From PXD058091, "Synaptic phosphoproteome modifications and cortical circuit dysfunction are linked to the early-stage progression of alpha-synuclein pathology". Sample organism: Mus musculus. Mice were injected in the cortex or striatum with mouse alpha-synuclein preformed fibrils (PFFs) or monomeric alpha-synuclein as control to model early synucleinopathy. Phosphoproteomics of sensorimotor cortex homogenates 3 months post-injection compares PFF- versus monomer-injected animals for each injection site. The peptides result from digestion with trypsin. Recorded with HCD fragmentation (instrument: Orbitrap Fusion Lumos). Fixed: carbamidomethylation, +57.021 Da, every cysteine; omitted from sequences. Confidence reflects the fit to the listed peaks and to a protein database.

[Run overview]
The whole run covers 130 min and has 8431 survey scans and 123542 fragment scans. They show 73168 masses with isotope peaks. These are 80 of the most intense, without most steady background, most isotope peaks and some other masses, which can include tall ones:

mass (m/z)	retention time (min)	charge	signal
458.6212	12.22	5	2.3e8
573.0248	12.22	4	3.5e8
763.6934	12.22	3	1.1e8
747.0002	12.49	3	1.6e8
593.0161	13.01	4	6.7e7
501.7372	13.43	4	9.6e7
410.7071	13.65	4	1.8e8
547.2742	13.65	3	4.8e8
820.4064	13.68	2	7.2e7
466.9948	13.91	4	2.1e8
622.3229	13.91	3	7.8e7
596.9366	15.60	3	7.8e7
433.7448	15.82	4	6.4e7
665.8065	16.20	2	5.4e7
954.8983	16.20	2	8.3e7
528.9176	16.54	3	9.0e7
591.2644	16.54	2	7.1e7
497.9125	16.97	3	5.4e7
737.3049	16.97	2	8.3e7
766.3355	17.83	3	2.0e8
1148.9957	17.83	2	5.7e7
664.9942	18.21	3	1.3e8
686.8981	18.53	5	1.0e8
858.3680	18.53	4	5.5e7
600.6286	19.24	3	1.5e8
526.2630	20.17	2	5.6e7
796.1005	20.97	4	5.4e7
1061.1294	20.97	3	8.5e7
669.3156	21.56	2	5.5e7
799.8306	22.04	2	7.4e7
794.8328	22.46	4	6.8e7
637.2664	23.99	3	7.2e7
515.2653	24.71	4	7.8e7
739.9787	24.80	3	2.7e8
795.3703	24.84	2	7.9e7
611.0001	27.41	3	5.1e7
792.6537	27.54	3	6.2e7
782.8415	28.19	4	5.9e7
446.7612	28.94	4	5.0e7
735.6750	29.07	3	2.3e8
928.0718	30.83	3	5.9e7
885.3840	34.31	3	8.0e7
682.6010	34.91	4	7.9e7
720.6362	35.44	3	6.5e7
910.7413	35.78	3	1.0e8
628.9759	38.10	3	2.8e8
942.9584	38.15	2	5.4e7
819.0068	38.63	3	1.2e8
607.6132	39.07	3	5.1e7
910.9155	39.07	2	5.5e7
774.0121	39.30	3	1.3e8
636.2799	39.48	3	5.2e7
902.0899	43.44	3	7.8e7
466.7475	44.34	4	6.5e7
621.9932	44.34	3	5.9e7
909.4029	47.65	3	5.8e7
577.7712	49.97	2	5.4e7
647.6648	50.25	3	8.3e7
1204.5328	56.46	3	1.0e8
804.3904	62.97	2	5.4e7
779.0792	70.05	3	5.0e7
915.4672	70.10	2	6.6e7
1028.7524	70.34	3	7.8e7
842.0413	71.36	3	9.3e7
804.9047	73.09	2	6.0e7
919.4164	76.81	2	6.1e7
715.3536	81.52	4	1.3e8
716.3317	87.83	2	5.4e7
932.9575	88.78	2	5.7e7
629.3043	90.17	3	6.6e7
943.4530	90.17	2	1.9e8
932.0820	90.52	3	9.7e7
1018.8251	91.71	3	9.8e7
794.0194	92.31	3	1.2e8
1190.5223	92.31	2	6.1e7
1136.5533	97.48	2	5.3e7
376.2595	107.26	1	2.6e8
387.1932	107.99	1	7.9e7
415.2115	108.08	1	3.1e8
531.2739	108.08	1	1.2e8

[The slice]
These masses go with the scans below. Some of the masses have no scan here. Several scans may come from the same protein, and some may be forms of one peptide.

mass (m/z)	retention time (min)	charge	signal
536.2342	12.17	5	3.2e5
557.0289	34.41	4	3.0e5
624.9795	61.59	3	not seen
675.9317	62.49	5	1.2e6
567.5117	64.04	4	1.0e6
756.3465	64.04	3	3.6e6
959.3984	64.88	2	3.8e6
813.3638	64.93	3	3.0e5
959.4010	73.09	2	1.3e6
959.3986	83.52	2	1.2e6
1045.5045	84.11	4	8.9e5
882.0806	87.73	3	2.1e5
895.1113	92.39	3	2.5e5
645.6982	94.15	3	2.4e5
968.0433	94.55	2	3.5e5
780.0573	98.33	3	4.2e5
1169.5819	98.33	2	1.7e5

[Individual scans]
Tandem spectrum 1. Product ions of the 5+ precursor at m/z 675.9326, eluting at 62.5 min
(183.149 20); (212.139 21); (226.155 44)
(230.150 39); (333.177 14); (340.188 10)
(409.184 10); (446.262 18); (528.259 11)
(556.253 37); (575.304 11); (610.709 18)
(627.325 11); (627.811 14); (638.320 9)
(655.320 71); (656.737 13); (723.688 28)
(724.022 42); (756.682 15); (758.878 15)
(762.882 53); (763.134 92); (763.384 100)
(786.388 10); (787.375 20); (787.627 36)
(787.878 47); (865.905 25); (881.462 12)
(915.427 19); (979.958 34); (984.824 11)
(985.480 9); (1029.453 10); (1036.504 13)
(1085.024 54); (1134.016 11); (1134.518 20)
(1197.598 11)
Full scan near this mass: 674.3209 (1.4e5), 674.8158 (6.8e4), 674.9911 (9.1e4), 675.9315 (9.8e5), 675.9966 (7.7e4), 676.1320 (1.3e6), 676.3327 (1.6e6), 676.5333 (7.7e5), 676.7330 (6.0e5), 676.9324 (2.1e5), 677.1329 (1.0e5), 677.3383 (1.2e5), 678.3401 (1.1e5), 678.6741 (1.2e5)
Rank 1: TKPSSHFVPKPIEVCMYREPS(ph)LHEIGEK - 0.90
What each peak is:
m/z 333.177: y3 +GEK
m/z 446.262: y4 +I
m/z 575.304: y5 +E
m/z 1134.016: y18^2
m/z 230.150: b2 +TK
m/z 638.320: b6
m/z 865.905: y14-H3PO4^2
m/z 979.958: y16-H3PO4^2
m/z 1036.504: y17-H3PO4^2
m/z 1085.024: y18-H3PO4^2
m/z 1197.598: y20-H3PO4^2
m/z 212.139: b2-H2O
m/z 340.188: int. PIE
m/z 409.184: int. PSSH
m/z 556.253: int. PSSHF
m/z 655.320: int. PSSHFV
m/z 1134.518: y18^2+i

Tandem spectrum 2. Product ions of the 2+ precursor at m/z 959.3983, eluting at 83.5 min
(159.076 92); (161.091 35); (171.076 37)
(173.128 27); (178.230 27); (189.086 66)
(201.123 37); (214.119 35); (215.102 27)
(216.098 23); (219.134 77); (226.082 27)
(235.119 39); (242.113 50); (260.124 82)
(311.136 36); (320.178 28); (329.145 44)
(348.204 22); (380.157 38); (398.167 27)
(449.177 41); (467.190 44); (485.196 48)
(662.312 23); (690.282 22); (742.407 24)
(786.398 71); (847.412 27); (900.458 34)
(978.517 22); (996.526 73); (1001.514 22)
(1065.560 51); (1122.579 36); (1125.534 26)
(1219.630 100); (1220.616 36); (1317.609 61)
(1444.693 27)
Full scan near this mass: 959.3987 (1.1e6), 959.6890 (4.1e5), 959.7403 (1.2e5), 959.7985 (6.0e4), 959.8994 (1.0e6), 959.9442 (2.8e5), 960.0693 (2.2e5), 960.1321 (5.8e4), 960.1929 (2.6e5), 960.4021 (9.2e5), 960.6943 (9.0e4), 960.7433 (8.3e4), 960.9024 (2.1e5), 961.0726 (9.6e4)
Rank 1: SATS(ph)SSPGS(ph)PIHSLETSL - 0.35; or SATS(ph)SSPGS(ph)PLHSLETSL - 0.35; or SATSSS(ph)PGS(ph)PIHSLETSL - 0.20; or SAT(ph)SSSPGS(ph)PIHSLETSL - 0.05
What each peak is, taking the likeliest candidate:
m/z 219.134: y2 +SL
m/z 320.178: y3 +T
m/z 786.398: y7
m/z 996.526: y9 +PI
m/z 1317.609: y12 +PGS(ph)
m/z 159.076: b2 +SA
m/z 260.124: b3 +T
m/z 201.123: y2-H2O
m/z 978.517: y9-H2O
m/z 1065.560: y10-H3PO4
m/z 1122.579: y11-H3PO4
m/z 1219.630: y12-H3PO4
m/z 242.113: b3-H2O
m/z 329.145: b4-H3PO4
m/z 161.091: int. TS-CO
m/z 171.076: int. TS-H2O
m/z 189.086: int. TS
m/z 348.204: int. PIH

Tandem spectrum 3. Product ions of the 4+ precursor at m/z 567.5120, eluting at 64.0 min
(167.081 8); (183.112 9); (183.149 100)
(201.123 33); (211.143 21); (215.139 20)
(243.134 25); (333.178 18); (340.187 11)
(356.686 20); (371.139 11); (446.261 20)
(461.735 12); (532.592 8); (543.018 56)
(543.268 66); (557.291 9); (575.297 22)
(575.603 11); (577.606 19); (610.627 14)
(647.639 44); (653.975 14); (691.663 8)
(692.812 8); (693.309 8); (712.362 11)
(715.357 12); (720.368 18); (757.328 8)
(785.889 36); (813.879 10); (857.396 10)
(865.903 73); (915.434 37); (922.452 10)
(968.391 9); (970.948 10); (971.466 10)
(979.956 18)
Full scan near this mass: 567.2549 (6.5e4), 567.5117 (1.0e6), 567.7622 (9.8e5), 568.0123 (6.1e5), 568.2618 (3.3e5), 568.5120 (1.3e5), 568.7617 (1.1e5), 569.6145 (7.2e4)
Against scan 1, this peptide measures about 1108.61 Da lighter. Shared peaks include scan 1's y3, y4 and y5.
Rank 1: PIEVCMYREPS(ph)LHEIGEK - 0.95
What each peak is:
m/z 333.178: y3 +GEK
m/z 446.261: y4 +I
m/z 575.297: y5 +E
m/z 712.362: y6 +H
m/z 356.686: y6^2
m/z 211.143: b2 +PI
m/z 340.187: b3 +E
m/z 557.291: y5-H2O
m/z 720.368: y12-H3PO4^2
m/z 785.889: y13-H3PO4^2
m/z 865.903: y14-H3PO4^2
m/z 915.434: y15-H3PO4^2
m/z 979.956: y16-H3PO4^2
m/z 183.149: a2
m/z 543.018: prec-H3PO4^4
m/z 215.139: int. IE-CO
m/z 243.134: int. IE
m/z 757.328: int. PS(ph)LHEI
m/z 543.268: prec-H3PO4^4+i

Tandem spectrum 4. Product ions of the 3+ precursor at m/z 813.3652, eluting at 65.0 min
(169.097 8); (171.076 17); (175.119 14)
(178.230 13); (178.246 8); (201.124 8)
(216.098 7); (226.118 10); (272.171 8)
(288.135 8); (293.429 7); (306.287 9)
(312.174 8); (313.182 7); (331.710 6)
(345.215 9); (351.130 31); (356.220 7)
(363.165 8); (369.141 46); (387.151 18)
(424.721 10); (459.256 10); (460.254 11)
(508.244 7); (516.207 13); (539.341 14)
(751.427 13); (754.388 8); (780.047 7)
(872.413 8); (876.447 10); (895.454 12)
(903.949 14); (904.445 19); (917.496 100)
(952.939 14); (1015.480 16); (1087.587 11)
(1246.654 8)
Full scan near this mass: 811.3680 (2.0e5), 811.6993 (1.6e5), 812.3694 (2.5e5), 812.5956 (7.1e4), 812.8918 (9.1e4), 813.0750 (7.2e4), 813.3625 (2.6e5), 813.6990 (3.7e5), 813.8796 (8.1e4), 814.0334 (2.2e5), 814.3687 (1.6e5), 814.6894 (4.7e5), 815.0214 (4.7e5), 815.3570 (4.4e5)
Rank 1: (pyro)-QSSTFGGADGGFSAGIPS(ph)PDKVHR - 0.90
What each peak is:
m/z 175.119: y1 +R
m/z 312.174: y2 +H
m/z 539.341: y4 +KV
m/z 751.427: y6 +PD
m/z 1015.480: y8 +PS(ph)
m/z 508.244: y8^2
m/z 952.939: y19^2
m/z 387.151: b4
m/z 917.496: y8-H3PO4
m/z 459.256: y8-H3PO4^2
m/z 1087.587: y10-H3PO4
m/z 903.949: y19-H3PO4^2
m/z 369.141: b4-H2O
m/z 516.207: b5-H2O
m/z 171.076: a2
m/z 216.098: int. SAG
m/z 363.165: int. TFGG
m/z 904.445: y19-H3PO4^2+i

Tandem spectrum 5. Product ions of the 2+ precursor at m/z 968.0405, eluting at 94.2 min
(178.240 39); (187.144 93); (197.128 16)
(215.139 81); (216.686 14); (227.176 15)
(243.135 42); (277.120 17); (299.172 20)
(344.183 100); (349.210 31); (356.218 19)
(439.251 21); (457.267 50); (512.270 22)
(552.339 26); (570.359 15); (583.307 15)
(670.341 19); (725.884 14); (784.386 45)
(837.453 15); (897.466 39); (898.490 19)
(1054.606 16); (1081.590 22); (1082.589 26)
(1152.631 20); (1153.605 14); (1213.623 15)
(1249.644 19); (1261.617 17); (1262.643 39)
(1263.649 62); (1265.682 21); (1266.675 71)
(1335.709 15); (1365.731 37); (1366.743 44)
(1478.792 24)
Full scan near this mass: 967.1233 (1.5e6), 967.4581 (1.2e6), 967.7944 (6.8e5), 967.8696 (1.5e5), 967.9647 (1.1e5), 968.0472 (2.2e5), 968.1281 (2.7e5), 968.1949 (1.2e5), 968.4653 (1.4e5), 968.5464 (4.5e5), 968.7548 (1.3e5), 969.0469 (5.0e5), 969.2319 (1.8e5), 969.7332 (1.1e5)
Rank 1: TLELLVNAIAINSAYTTK - 0.99
What each peak is:
m/z 349.210: y3 +TTK
m/z 512.270: y4 +Y
m/z 583.307: y5 +A
m/z 670.341: y6 +S
m/z 784.386: y7 +N
m/z 897.466: y8 +I
m/z 1081.590: y10 +IA
m/z 1152.631: y11 +A
m/z 1266.675: y12 +N
m/z 1365.731: y13 +V
m/z 215.139: b2 +TL
m/z 344.183: b3 +E
m/z 457.267: b4 +L
m/z 570.359: b5 +L
m/z 1249.644: y12-NH3
m/z 197.128: b2-H2O
m/z 439.251: b4-H2O
m/z 552.339: b5-H2O
m/z 187.144: a2
m/z 227.176: int. LL
m/z 243.135: int. LE
m/z 299.172: int. NAI
m/z 356.218: int. LEL
m/z 1082.589: y10+i
m/z 1366.743: y13+i

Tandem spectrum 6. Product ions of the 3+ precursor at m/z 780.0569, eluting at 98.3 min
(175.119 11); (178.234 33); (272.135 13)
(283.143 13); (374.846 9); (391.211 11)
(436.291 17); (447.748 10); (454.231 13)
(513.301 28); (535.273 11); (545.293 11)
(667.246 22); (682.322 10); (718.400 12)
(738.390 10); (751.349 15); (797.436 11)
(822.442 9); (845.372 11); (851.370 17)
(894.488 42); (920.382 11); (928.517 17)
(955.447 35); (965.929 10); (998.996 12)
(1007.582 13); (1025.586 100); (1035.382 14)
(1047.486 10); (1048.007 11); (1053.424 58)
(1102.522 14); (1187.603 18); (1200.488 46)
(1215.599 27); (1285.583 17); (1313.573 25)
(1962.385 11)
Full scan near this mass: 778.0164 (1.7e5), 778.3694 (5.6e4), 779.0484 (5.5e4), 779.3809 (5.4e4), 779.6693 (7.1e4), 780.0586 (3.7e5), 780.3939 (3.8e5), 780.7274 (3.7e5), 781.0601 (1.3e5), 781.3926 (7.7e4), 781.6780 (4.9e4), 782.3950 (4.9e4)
Rank 1: RDS(ph)LDLASDFLPPIKETDLL - 0.90
What each peak is:
m/z 718.400: y6
m/z 928.517: y8 +PI
m/z 1025.586: y9 +P
m/z 513.301: y9^2
m/z 272.135: b2 +RD
m/z 667.246: b5 +S(ph)LD
m/z 851.370: b7 +LA
m/z 1053.424: b9 +SD
m/z 1200.488: b10 +F
m/z 1313.573: b11 +L
m/z 1047.486: b18^2
m/z 1007.582: y9-H2O
m/z 920.382: b8-H2O
m/z 955.447: b9-H3PO4
m/z 1102.522: b10-H3PO4
m/z 1215.599: b11-H3PO4
m/z 1285.583: a11
m/z 436.291: int. PPIK

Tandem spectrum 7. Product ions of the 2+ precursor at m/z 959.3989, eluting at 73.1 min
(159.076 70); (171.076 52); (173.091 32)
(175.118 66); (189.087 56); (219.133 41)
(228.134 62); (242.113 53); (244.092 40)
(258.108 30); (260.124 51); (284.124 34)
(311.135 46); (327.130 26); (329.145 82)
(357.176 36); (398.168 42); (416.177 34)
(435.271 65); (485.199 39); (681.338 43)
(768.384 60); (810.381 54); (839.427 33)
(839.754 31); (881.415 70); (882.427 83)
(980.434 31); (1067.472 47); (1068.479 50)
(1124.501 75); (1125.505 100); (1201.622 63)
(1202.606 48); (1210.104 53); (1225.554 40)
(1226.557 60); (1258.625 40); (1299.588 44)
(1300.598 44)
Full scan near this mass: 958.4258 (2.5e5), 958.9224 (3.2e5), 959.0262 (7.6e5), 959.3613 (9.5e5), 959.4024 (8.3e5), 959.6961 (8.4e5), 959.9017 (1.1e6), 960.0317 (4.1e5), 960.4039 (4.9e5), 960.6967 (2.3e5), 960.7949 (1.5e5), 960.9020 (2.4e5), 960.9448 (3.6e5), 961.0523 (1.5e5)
Rank 1: SATSSSPGS(ph)PIHSLET(ph)SL - 0.45; or SATSSSPGS(ph)PIHS(ph)LETSL - 0.40
The peaks do not settle the modification site.
What each peak is, taking the likeliest candidate:
m/z 219.133: y2 +SL
m/z 159.076: b2 +SA
m/z 260.124: b3 +T
m/z 768.384: y7-H3PO4
m/z 1299.588: y12-H3PO4
m/z 242.113: b3-H2O
m/z 329.145: b4-H2O
m/z 416.177: b5-H2O
m/z 1300.598: y12-H3PO4+i

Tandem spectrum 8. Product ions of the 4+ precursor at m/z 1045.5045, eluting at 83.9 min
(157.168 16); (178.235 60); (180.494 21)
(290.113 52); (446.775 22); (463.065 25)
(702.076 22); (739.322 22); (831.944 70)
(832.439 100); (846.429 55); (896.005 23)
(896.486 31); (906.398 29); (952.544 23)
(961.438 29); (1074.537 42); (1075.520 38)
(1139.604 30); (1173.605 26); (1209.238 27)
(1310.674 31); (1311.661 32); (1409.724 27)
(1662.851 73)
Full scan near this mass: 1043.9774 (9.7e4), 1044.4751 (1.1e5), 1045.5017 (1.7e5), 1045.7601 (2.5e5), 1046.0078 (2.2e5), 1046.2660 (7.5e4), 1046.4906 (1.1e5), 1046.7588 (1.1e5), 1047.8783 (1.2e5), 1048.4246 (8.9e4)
Rank 1: GS(ph)YMEVEDNRSQVETEDLILKPGVVHVIDIDRGEEK - 0.50; or GSYMEVEDNRS(ph)QVETEDLILKPGVVHVIDIDRGEEK - 0.30; or GSYMEVEDNRSQVET(ph)EDLILKPGVVHVIDIDRGEEK - 0.05
The peaks do not settle the modification site.
What each peak is, taking the likeliest candidate:
m/z 846.429: y7
m/z 1074.537: y9 +ID
m/z 1173.605: y10 +V
m/z 1310.674: y11 +H
m/z 1409.724: y12 +V
m/z 1662.851: y15 +PGV
m/z 831.944: y15^2
m/z 896.005: y16^2 +K
m/z 952.544: y17^2 +L
m/z 290.113: b3-H3PO4
m/z 739.322: b13-H3PO4^2
m/z 832.439: y15^2+i

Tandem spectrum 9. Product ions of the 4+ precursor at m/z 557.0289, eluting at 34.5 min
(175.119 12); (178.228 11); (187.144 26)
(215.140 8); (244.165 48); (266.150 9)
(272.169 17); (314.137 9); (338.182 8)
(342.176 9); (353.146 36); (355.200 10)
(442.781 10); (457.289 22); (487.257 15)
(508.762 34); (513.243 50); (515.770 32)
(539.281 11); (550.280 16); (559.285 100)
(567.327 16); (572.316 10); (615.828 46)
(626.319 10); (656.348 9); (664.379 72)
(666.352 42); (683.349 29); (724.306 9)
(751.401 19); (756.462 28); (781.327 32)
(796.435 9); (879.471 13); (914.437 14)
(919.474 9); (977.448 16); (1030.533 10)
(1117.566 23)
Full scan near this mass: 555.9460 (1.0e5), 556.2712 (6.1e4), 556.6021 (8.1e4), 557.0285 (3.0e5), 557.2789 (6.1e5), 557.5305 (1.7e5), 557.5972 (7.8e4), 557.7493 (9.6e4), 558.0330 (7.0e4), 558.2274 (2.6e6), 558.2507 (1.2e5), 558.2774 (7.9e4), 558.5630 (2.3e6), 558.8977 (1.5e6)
Rank 1: REGS(ph)TLGLTISGGTDKDGKPR - 0.85; or REGST(ph)LGLTISGGTDKDGKPR - 0.10
The peaks do not settle the modification site.
What each peak is, taking the likeliest candidate:
m/z 175.119: y1 +R
m/z 272.169: y2 +P
m/z 457.289: y4 +GK
m/z 572.316: y5 +D
m/z 487.257: y9^2
m/z 1030.533: y10 +G
m/z 515.770: y10^2
m/z 1117.566: y11 +S
m/z 559.285: y11^2
m/z 615.828: y12^2 +I
m/z 666.352: y13^2 +T
m/z 751.401: y15^2 +GL
m/z 724.306: b6
m/z 781.327: b7 +G
m/z 550.280: y11-H2O^2
m/z 513.243: b5-H3PO4
m/z 626.319: b6-H3PO4
m/z 683.349: b7-H3PO4
m/z 342.176: b7-H3PO4^2
m/z 796.435: b8-H3PO4
m/z 977.448: b9-H2O
m/z 187.144: int. TL-CO
m/z 215.140: int. TL

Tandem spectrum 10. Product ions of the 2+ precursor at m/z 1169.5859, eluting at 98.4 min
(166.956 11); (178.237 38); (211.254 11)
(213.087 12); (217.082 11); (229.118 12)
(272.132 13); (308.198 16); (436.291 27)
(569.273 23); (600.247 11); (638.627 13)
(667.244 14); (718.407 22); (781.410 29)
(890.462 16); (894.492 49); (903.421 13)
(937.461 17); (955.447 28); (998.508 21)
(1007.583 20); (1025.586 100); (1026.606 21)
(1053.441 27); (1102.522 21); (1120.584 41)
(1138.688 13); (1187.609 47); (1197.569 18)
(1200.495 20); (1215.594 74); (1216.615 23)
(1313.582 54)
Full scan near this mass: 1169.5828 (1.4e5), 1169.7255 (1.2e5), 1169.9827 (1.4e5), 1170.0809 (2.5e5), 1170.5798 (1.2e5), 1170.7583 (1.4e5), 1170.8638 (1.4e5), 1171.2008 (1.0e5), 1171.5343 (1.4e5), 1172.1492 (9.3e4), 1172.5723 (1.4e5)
Same neutral mass as scan 6, in a different charge state and at about the same time. Shared peaks include that scan's b2, b5, b9, b10, b11, y6 and y9.
Rank 1: RDS(ph)LDLASDFLPPIKETDLL - 0.90
What each peak is:
m/z 718.407: y6
m/z 1025.586: y9 +PPI
m/z 1138.688: y10 +L
m/z 272.132: b2 +RD
m/z 667.244: b5 +S(ph)LD
m/z 1053.441: b9
m/z 1200.495: b10 +F
m/z 1313.582: b11 +L
m/z 1007.583: y9-H2O
m/z 569.273: b5-H3PO4
m/z 955.447: b9-H3PO4
m/z 1102.522: b10-H3PO4
m/z 1215.594: b11-H3PO4
m/z 890.462: b16-H3PO4^2
m/z 998.508: b18-H3PO4^2
m/z 1120.584: prec-H3PO4^2
m/z 217.082: int. TD
m/z 229.118: int. LD
m/z 308.198: int. LPP
m/z 436.291: int. PPIK

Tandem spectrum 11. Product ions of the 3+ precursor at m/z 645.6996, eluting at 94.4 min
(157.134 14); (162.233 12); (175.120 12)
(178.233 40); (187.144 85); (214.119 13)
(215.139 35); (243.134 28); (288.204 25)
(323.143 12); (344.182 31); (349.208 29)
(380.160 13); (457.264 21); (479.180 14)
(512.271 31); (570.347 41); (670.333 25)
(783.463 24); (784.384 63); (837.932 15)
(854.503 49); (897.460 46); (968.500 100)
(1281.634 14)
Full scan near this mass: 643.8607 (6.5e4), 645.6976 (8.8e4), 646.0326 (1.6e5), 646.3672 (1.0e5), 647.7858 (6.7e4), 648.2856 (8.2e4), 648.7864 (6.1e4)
The same neutral mass as scan 5, in a different charge state and at about the same time. The peaks in common include scan 5's b3, b4, b5, y3, y4, y6, y7 and y8.
Rank 1: TLELLVNAIAINSAYTTK - 0.99
What each peak is:
m/z 349.208: y3 +TTK
m/z 512.271: y4 +Y
m/z 670.333: y6 +SA
m/z 784.384: y7 +N
m/z 897.460: y8 +I
m/z 968.500: y9 +A
m/z 215.139: b2 +TL
m/z 344.182: b3 +E
m/z 457.264: b4 +L
m/z 570.347: b5 +L
m/z 783.463: b7 +VN
m/z 854.503: b8 +A
m/z 187.144: a2
m/z 214.119: int. VN
m/z 243.134: int. LE

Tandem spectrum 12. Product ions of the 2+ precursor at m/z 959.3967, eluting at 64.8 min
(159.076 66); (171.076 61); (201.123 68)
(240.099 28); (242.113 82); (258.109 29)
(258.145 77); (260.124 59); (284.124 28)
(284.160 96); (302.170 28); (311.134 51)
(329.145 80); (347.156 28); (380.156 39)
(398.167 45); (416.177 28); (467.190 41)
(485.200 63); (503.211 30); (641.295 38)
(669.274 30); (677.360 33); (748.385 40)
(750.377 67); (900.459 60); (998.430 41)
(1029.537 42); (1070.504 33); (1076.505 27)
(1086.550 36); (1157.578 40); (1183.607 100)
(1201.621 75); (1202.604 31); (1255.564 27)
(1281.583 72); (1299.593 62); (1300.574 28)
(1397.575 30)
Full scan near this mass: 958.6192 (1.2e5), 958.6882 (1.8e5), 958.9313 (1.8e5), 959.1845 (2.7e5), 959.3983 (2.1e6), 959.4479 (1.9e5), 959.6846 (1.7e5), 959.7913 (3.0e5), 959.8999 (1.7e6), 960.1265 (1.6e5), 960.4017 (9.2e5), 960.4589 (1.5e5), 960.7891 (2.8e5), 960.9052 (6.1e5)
Rank 1: SATSSSPGS(ph)PIHSLETS(ph)L - 0.65; or SATSSSPGS(ph)PIHSLET(ph)SL - 0.10; or SATSSSPGS(ph)PLHSLET(ph)SL - 0.10
What each peak is, taking the likeliest candidate:
m/z 1076.505: y9
m/z 1397.575: y12 +PGS(ph)
m/z 159.076: b2 +SA
m/z 260.124: b3 +T
m/z 347.156: b4 +S
m/z 201.123: y2-H3PO4
m/z 302.170: y3-H3PO4
m/z 1299.593: y12-H3PO4
m/z 242.113: b3-H2O
m/z 329.145: b4-H2O
m/z 416.177: b5-H2O
m/z 503.211: b6-H2O
m/z 669.274: int. PGS(ph)PIH
m/z 677.360: int. PIHSLE

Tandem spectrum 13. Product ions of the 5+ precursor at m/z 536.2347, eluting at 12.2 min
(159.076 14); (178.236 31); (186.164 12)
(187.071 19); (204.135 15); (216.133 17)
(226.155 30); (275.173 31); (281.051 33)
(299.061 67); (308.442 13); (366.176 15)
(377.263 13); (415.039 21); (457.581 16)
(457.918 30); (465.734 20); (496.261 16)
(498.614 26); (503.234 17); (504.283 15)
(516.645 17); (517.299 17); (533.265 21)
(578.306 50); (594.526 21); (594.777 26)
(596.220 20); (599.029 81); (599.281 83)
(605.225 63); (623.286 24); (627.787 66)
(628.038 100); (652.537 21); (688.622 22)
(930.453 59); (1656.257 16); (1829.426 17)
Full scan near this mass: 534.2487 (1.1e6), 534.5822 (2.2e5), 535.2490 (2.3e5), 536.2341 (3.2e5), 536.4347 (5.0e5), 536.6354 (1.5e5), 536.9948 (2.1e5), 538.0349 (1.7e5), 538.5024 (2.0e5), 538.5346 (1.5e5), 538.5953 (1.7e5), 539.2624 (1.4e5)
Rank 1: ADGS(ph)HREDDEDSKPKPNSDLEAGK - 0.80; or ADGSHREDDEDS(ph)KPKPNSDLEAGK - 0.05
The peaks do not settle the modification site.
What each peak is, taking the likeliest candidate:
m/z 204.135: y2 +GK
m/z 275.173: y3 +A
m/z 517.299: y5 +LE
m/z 930.453: y9
m/z 465.734: y9^2
m/z 578.306: y11^2 +PK
m/z 457.581: y13^3 +SK
m/z 187.071: b2 +AD
m/z 605.225: b11-H3PO4^2
m/z 159.076: a2
m/z 516.645: prec-H3PO4^5

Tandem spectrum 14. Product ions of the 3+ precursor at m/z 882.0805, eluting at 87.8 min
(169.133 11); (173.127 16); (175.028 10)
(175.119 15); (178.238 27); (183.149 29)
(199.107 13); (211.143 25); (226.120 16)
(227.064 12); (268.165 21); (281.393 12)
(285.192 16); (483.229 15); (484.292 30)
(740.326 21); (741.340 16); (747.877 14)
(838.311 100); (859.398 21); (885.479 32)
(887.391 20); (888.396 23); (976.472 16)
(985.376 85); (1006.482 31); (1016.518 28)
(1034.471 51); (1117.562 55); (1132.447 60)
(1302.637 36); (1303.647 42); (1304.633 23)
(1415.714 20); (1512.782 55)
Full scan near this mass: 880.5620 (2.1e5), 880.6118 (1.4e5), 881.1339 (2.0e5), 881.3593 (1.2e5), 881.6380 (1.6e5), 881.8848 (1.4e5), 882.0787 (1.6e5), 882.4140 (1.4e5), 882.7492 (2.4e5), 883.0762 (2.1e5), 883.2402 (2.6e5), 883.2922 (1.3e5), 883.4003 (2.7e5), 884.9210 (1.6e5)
Rank 1: RAS(ph)ADEQFFPLGQTMSNSLHSIK - 0.90
What each peak is:
m/z 484.292: y4
m/z 885.479: y8
m/z 1016.518: y9 +M
m/z 1117.562: y10 +T
m/z 1302.637: y12 +GQ
m/z 1415.714: y13 +L
m/z 1512.782: y14 +P
m/z 838.311: b7
m/z 985.376: b8 +F
m/z 1132.447: b9 +F
m/z 747.877: y14-H2O^2
m/z 483.229: b5-H3PO4
m/z 740.326: b7-H3PO4
m/z 887.391: b8-H3PO4
m/z 1034.471: b9-H3PO4
m/z 183.149: int. PL-CO
m/z 211.143: int. PL
m/z 268.165: int. PLG
m/z 888.396: b8-H3PO4+i
m/z 1303.647: y12+i

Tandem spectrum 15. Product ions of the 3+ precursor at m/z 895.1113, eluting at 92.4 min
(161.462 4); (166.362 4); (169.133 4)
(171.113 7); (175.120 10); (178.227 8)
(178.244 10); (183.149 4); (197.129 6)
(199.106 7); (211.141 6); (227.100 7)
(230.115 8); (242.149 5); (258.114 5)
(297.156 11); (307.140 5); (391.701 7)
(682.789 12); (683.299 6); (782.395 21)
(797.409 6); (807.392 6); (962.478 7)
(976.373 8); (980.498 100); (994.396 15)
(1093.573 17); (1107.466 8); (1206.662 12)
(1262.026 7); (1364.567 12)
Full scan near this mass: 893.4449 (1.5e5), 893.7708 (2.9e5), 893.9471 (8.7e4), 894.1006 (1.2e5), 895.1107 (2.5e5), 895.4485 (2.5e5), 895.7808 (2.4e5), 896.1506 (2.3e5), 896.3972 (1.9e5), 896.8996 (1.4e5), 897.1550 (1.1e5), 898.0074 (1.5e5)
Rank 1: EVRTS(ph)PEDLQELLLPTPLEMHR - 0.75; or EVRT(ph)SPEDLQELLLPTPLEMHR - 0.10
The peaks do not settle the modification site.
What each peak is, taking the likeliest candidate:
m/z 175.120: y1 +R
m/z 782.395: y6
m/z 391.701: y6^2
m/z 980.498: y8 +PT
m/z 1093.573: y9 +L
m/z 1206.662: y10 +L
m/z 1107.466: b9
m/z 1364.567: b11 +QE
m/z 682.789: b11^2
m/z 962.478: y8-H2O
m/z 976.373: b8-H2O
m/z 171.113: int. PT-CO
m/z 183.149: int. LP-CO
m/z 199.106: int. PT
m/z 211.141: int. LP
m/z 227.100: int. PE
m/z 242.149: int. LQ

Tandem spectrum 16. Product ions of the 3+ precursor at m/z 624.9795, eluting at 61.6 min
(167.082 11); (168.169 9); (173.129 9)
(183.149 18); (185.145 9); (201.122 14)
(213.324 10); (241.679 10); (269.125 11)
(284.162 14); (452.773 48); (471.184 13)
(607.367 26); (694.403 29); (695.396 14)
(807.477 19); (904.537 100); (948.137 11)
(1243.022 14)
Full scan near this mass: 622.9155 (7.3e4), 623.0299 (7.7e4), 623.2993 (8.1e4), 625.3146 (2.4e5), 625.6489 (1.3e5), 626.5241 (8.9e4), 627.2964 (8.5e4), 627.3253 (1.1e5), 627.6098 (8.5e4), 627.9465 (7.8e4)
Rank 1: S(ph)DSQASLTVPLSPHVVR - 0.45; or SDS(ph)QASLTVPLSPHVVR - 0.35; or SDSQAS(ph)LTVPLSPHVVR - 0.05
The peaks do not settle the modification site.
What each peak is, taking the likeliest candidate:
m/z 607.367: y5
m/z 694.403: y6 +S
m/z 807.477: y7 +L
m/z 904.537: y8 +P
m/z 452.773: y8^2
m/z 471.184: b5-H3PO4
m/z 173.129: int. SL-CO
m/z 201.122: int. SL

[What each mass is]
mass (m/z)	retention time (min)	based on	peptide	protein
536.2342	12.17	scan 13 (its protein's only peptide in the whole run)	ADGS(ph)HREDDEDSKPKPNSDLEAGK (site uncertain)	Scn8a (rests on one peptide)
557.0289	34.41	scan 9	REGS(ph)TLGLTISGGTDKDGKPR (site uncertain)	Grip2
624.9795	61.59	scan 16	S(ph)DSQASLTVPLSPHVVR (site uncertain)	Smcr8
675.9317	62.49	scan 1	TKPSSHFVPKPIEVCMYREPS(ph)LHEIGEK	Fgf12
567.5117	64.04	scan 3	PIEVCMYREPS(ph)LHEIGEK	Fgf12
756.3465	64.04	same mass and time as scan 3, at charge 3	PIEVCMYREPS(ph)LHEIGEK	Fgf12
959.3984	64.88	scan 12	SATSSSPGS(ph)PIHSLETS(ph)L (site uncertain)	Atp2b2 (or a close relative)
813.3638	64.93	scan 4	(pyro)-QSSTFGGADGGFSAGIPS(ph)PDKVHR	Uvrag
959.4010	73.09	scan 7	SATSSSPGS(ph)PIHSLET(ph)SL (site uncertain)	Atp2b2 (or a close relative)
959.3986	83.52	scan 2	SATS(ph)SSPGS(ph)PIHSLETSL (site uncertain)	Atp2b2 (or a close relative)
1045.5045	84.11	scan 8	GS(ph)YMEVEDNRSQVETEDLILKPGVVHVIDIDRGEEK (site uncertain)	Aqp4
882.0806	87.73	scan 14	RAS(ph)ADEQFFPLGQTMSNSLHSIK	Phka2
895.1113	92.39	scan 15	EVRTS(ph)PEDLQELLLPTPLEMHR (site uncertain)	Grip2
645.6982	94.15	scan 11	TLELLVNAIAINSAYTTK	Atp2b2
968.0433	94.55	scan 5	TLELLVNAIAINSAYTTK	Atp2b2
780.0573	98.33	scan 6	RDS(ph)LDLASDFLPPIKETDLL	Aqp4
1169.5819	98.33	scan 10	RDS(ph)LDLASDFLPPIKETDLL	Aqp4

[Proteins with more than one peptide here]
- Scans 1 and 3: 2 peptides of Fibroblast growth factor 12 (Fgf12, P61329). These scans cover residues 192-219 of its 243 residues.
- Scans 2, 5, 7, 11 and 12: 2 peptides of Plasma membrane calcium-transporting ATPase 2 (Atp2b2, Q9R0K7). These scans cover residues 489-506 and 1181-1198 of its 1198 residues. 1 of the peptides could also come from a close relative.
- Scans 6, 8 and 10: 2 peptides of Aquaporin-4 (Aqp4, A0A5F8MQ17). These scans cover residues 253-288 and 311-330 of its 330 residues.
- Scans 9 and 15: 2 peptides of Glutamate receptor interacting protein 2 (Grip2, G3XA20). These scans cover residues 59-79 and 920-941 of its 1042 residues.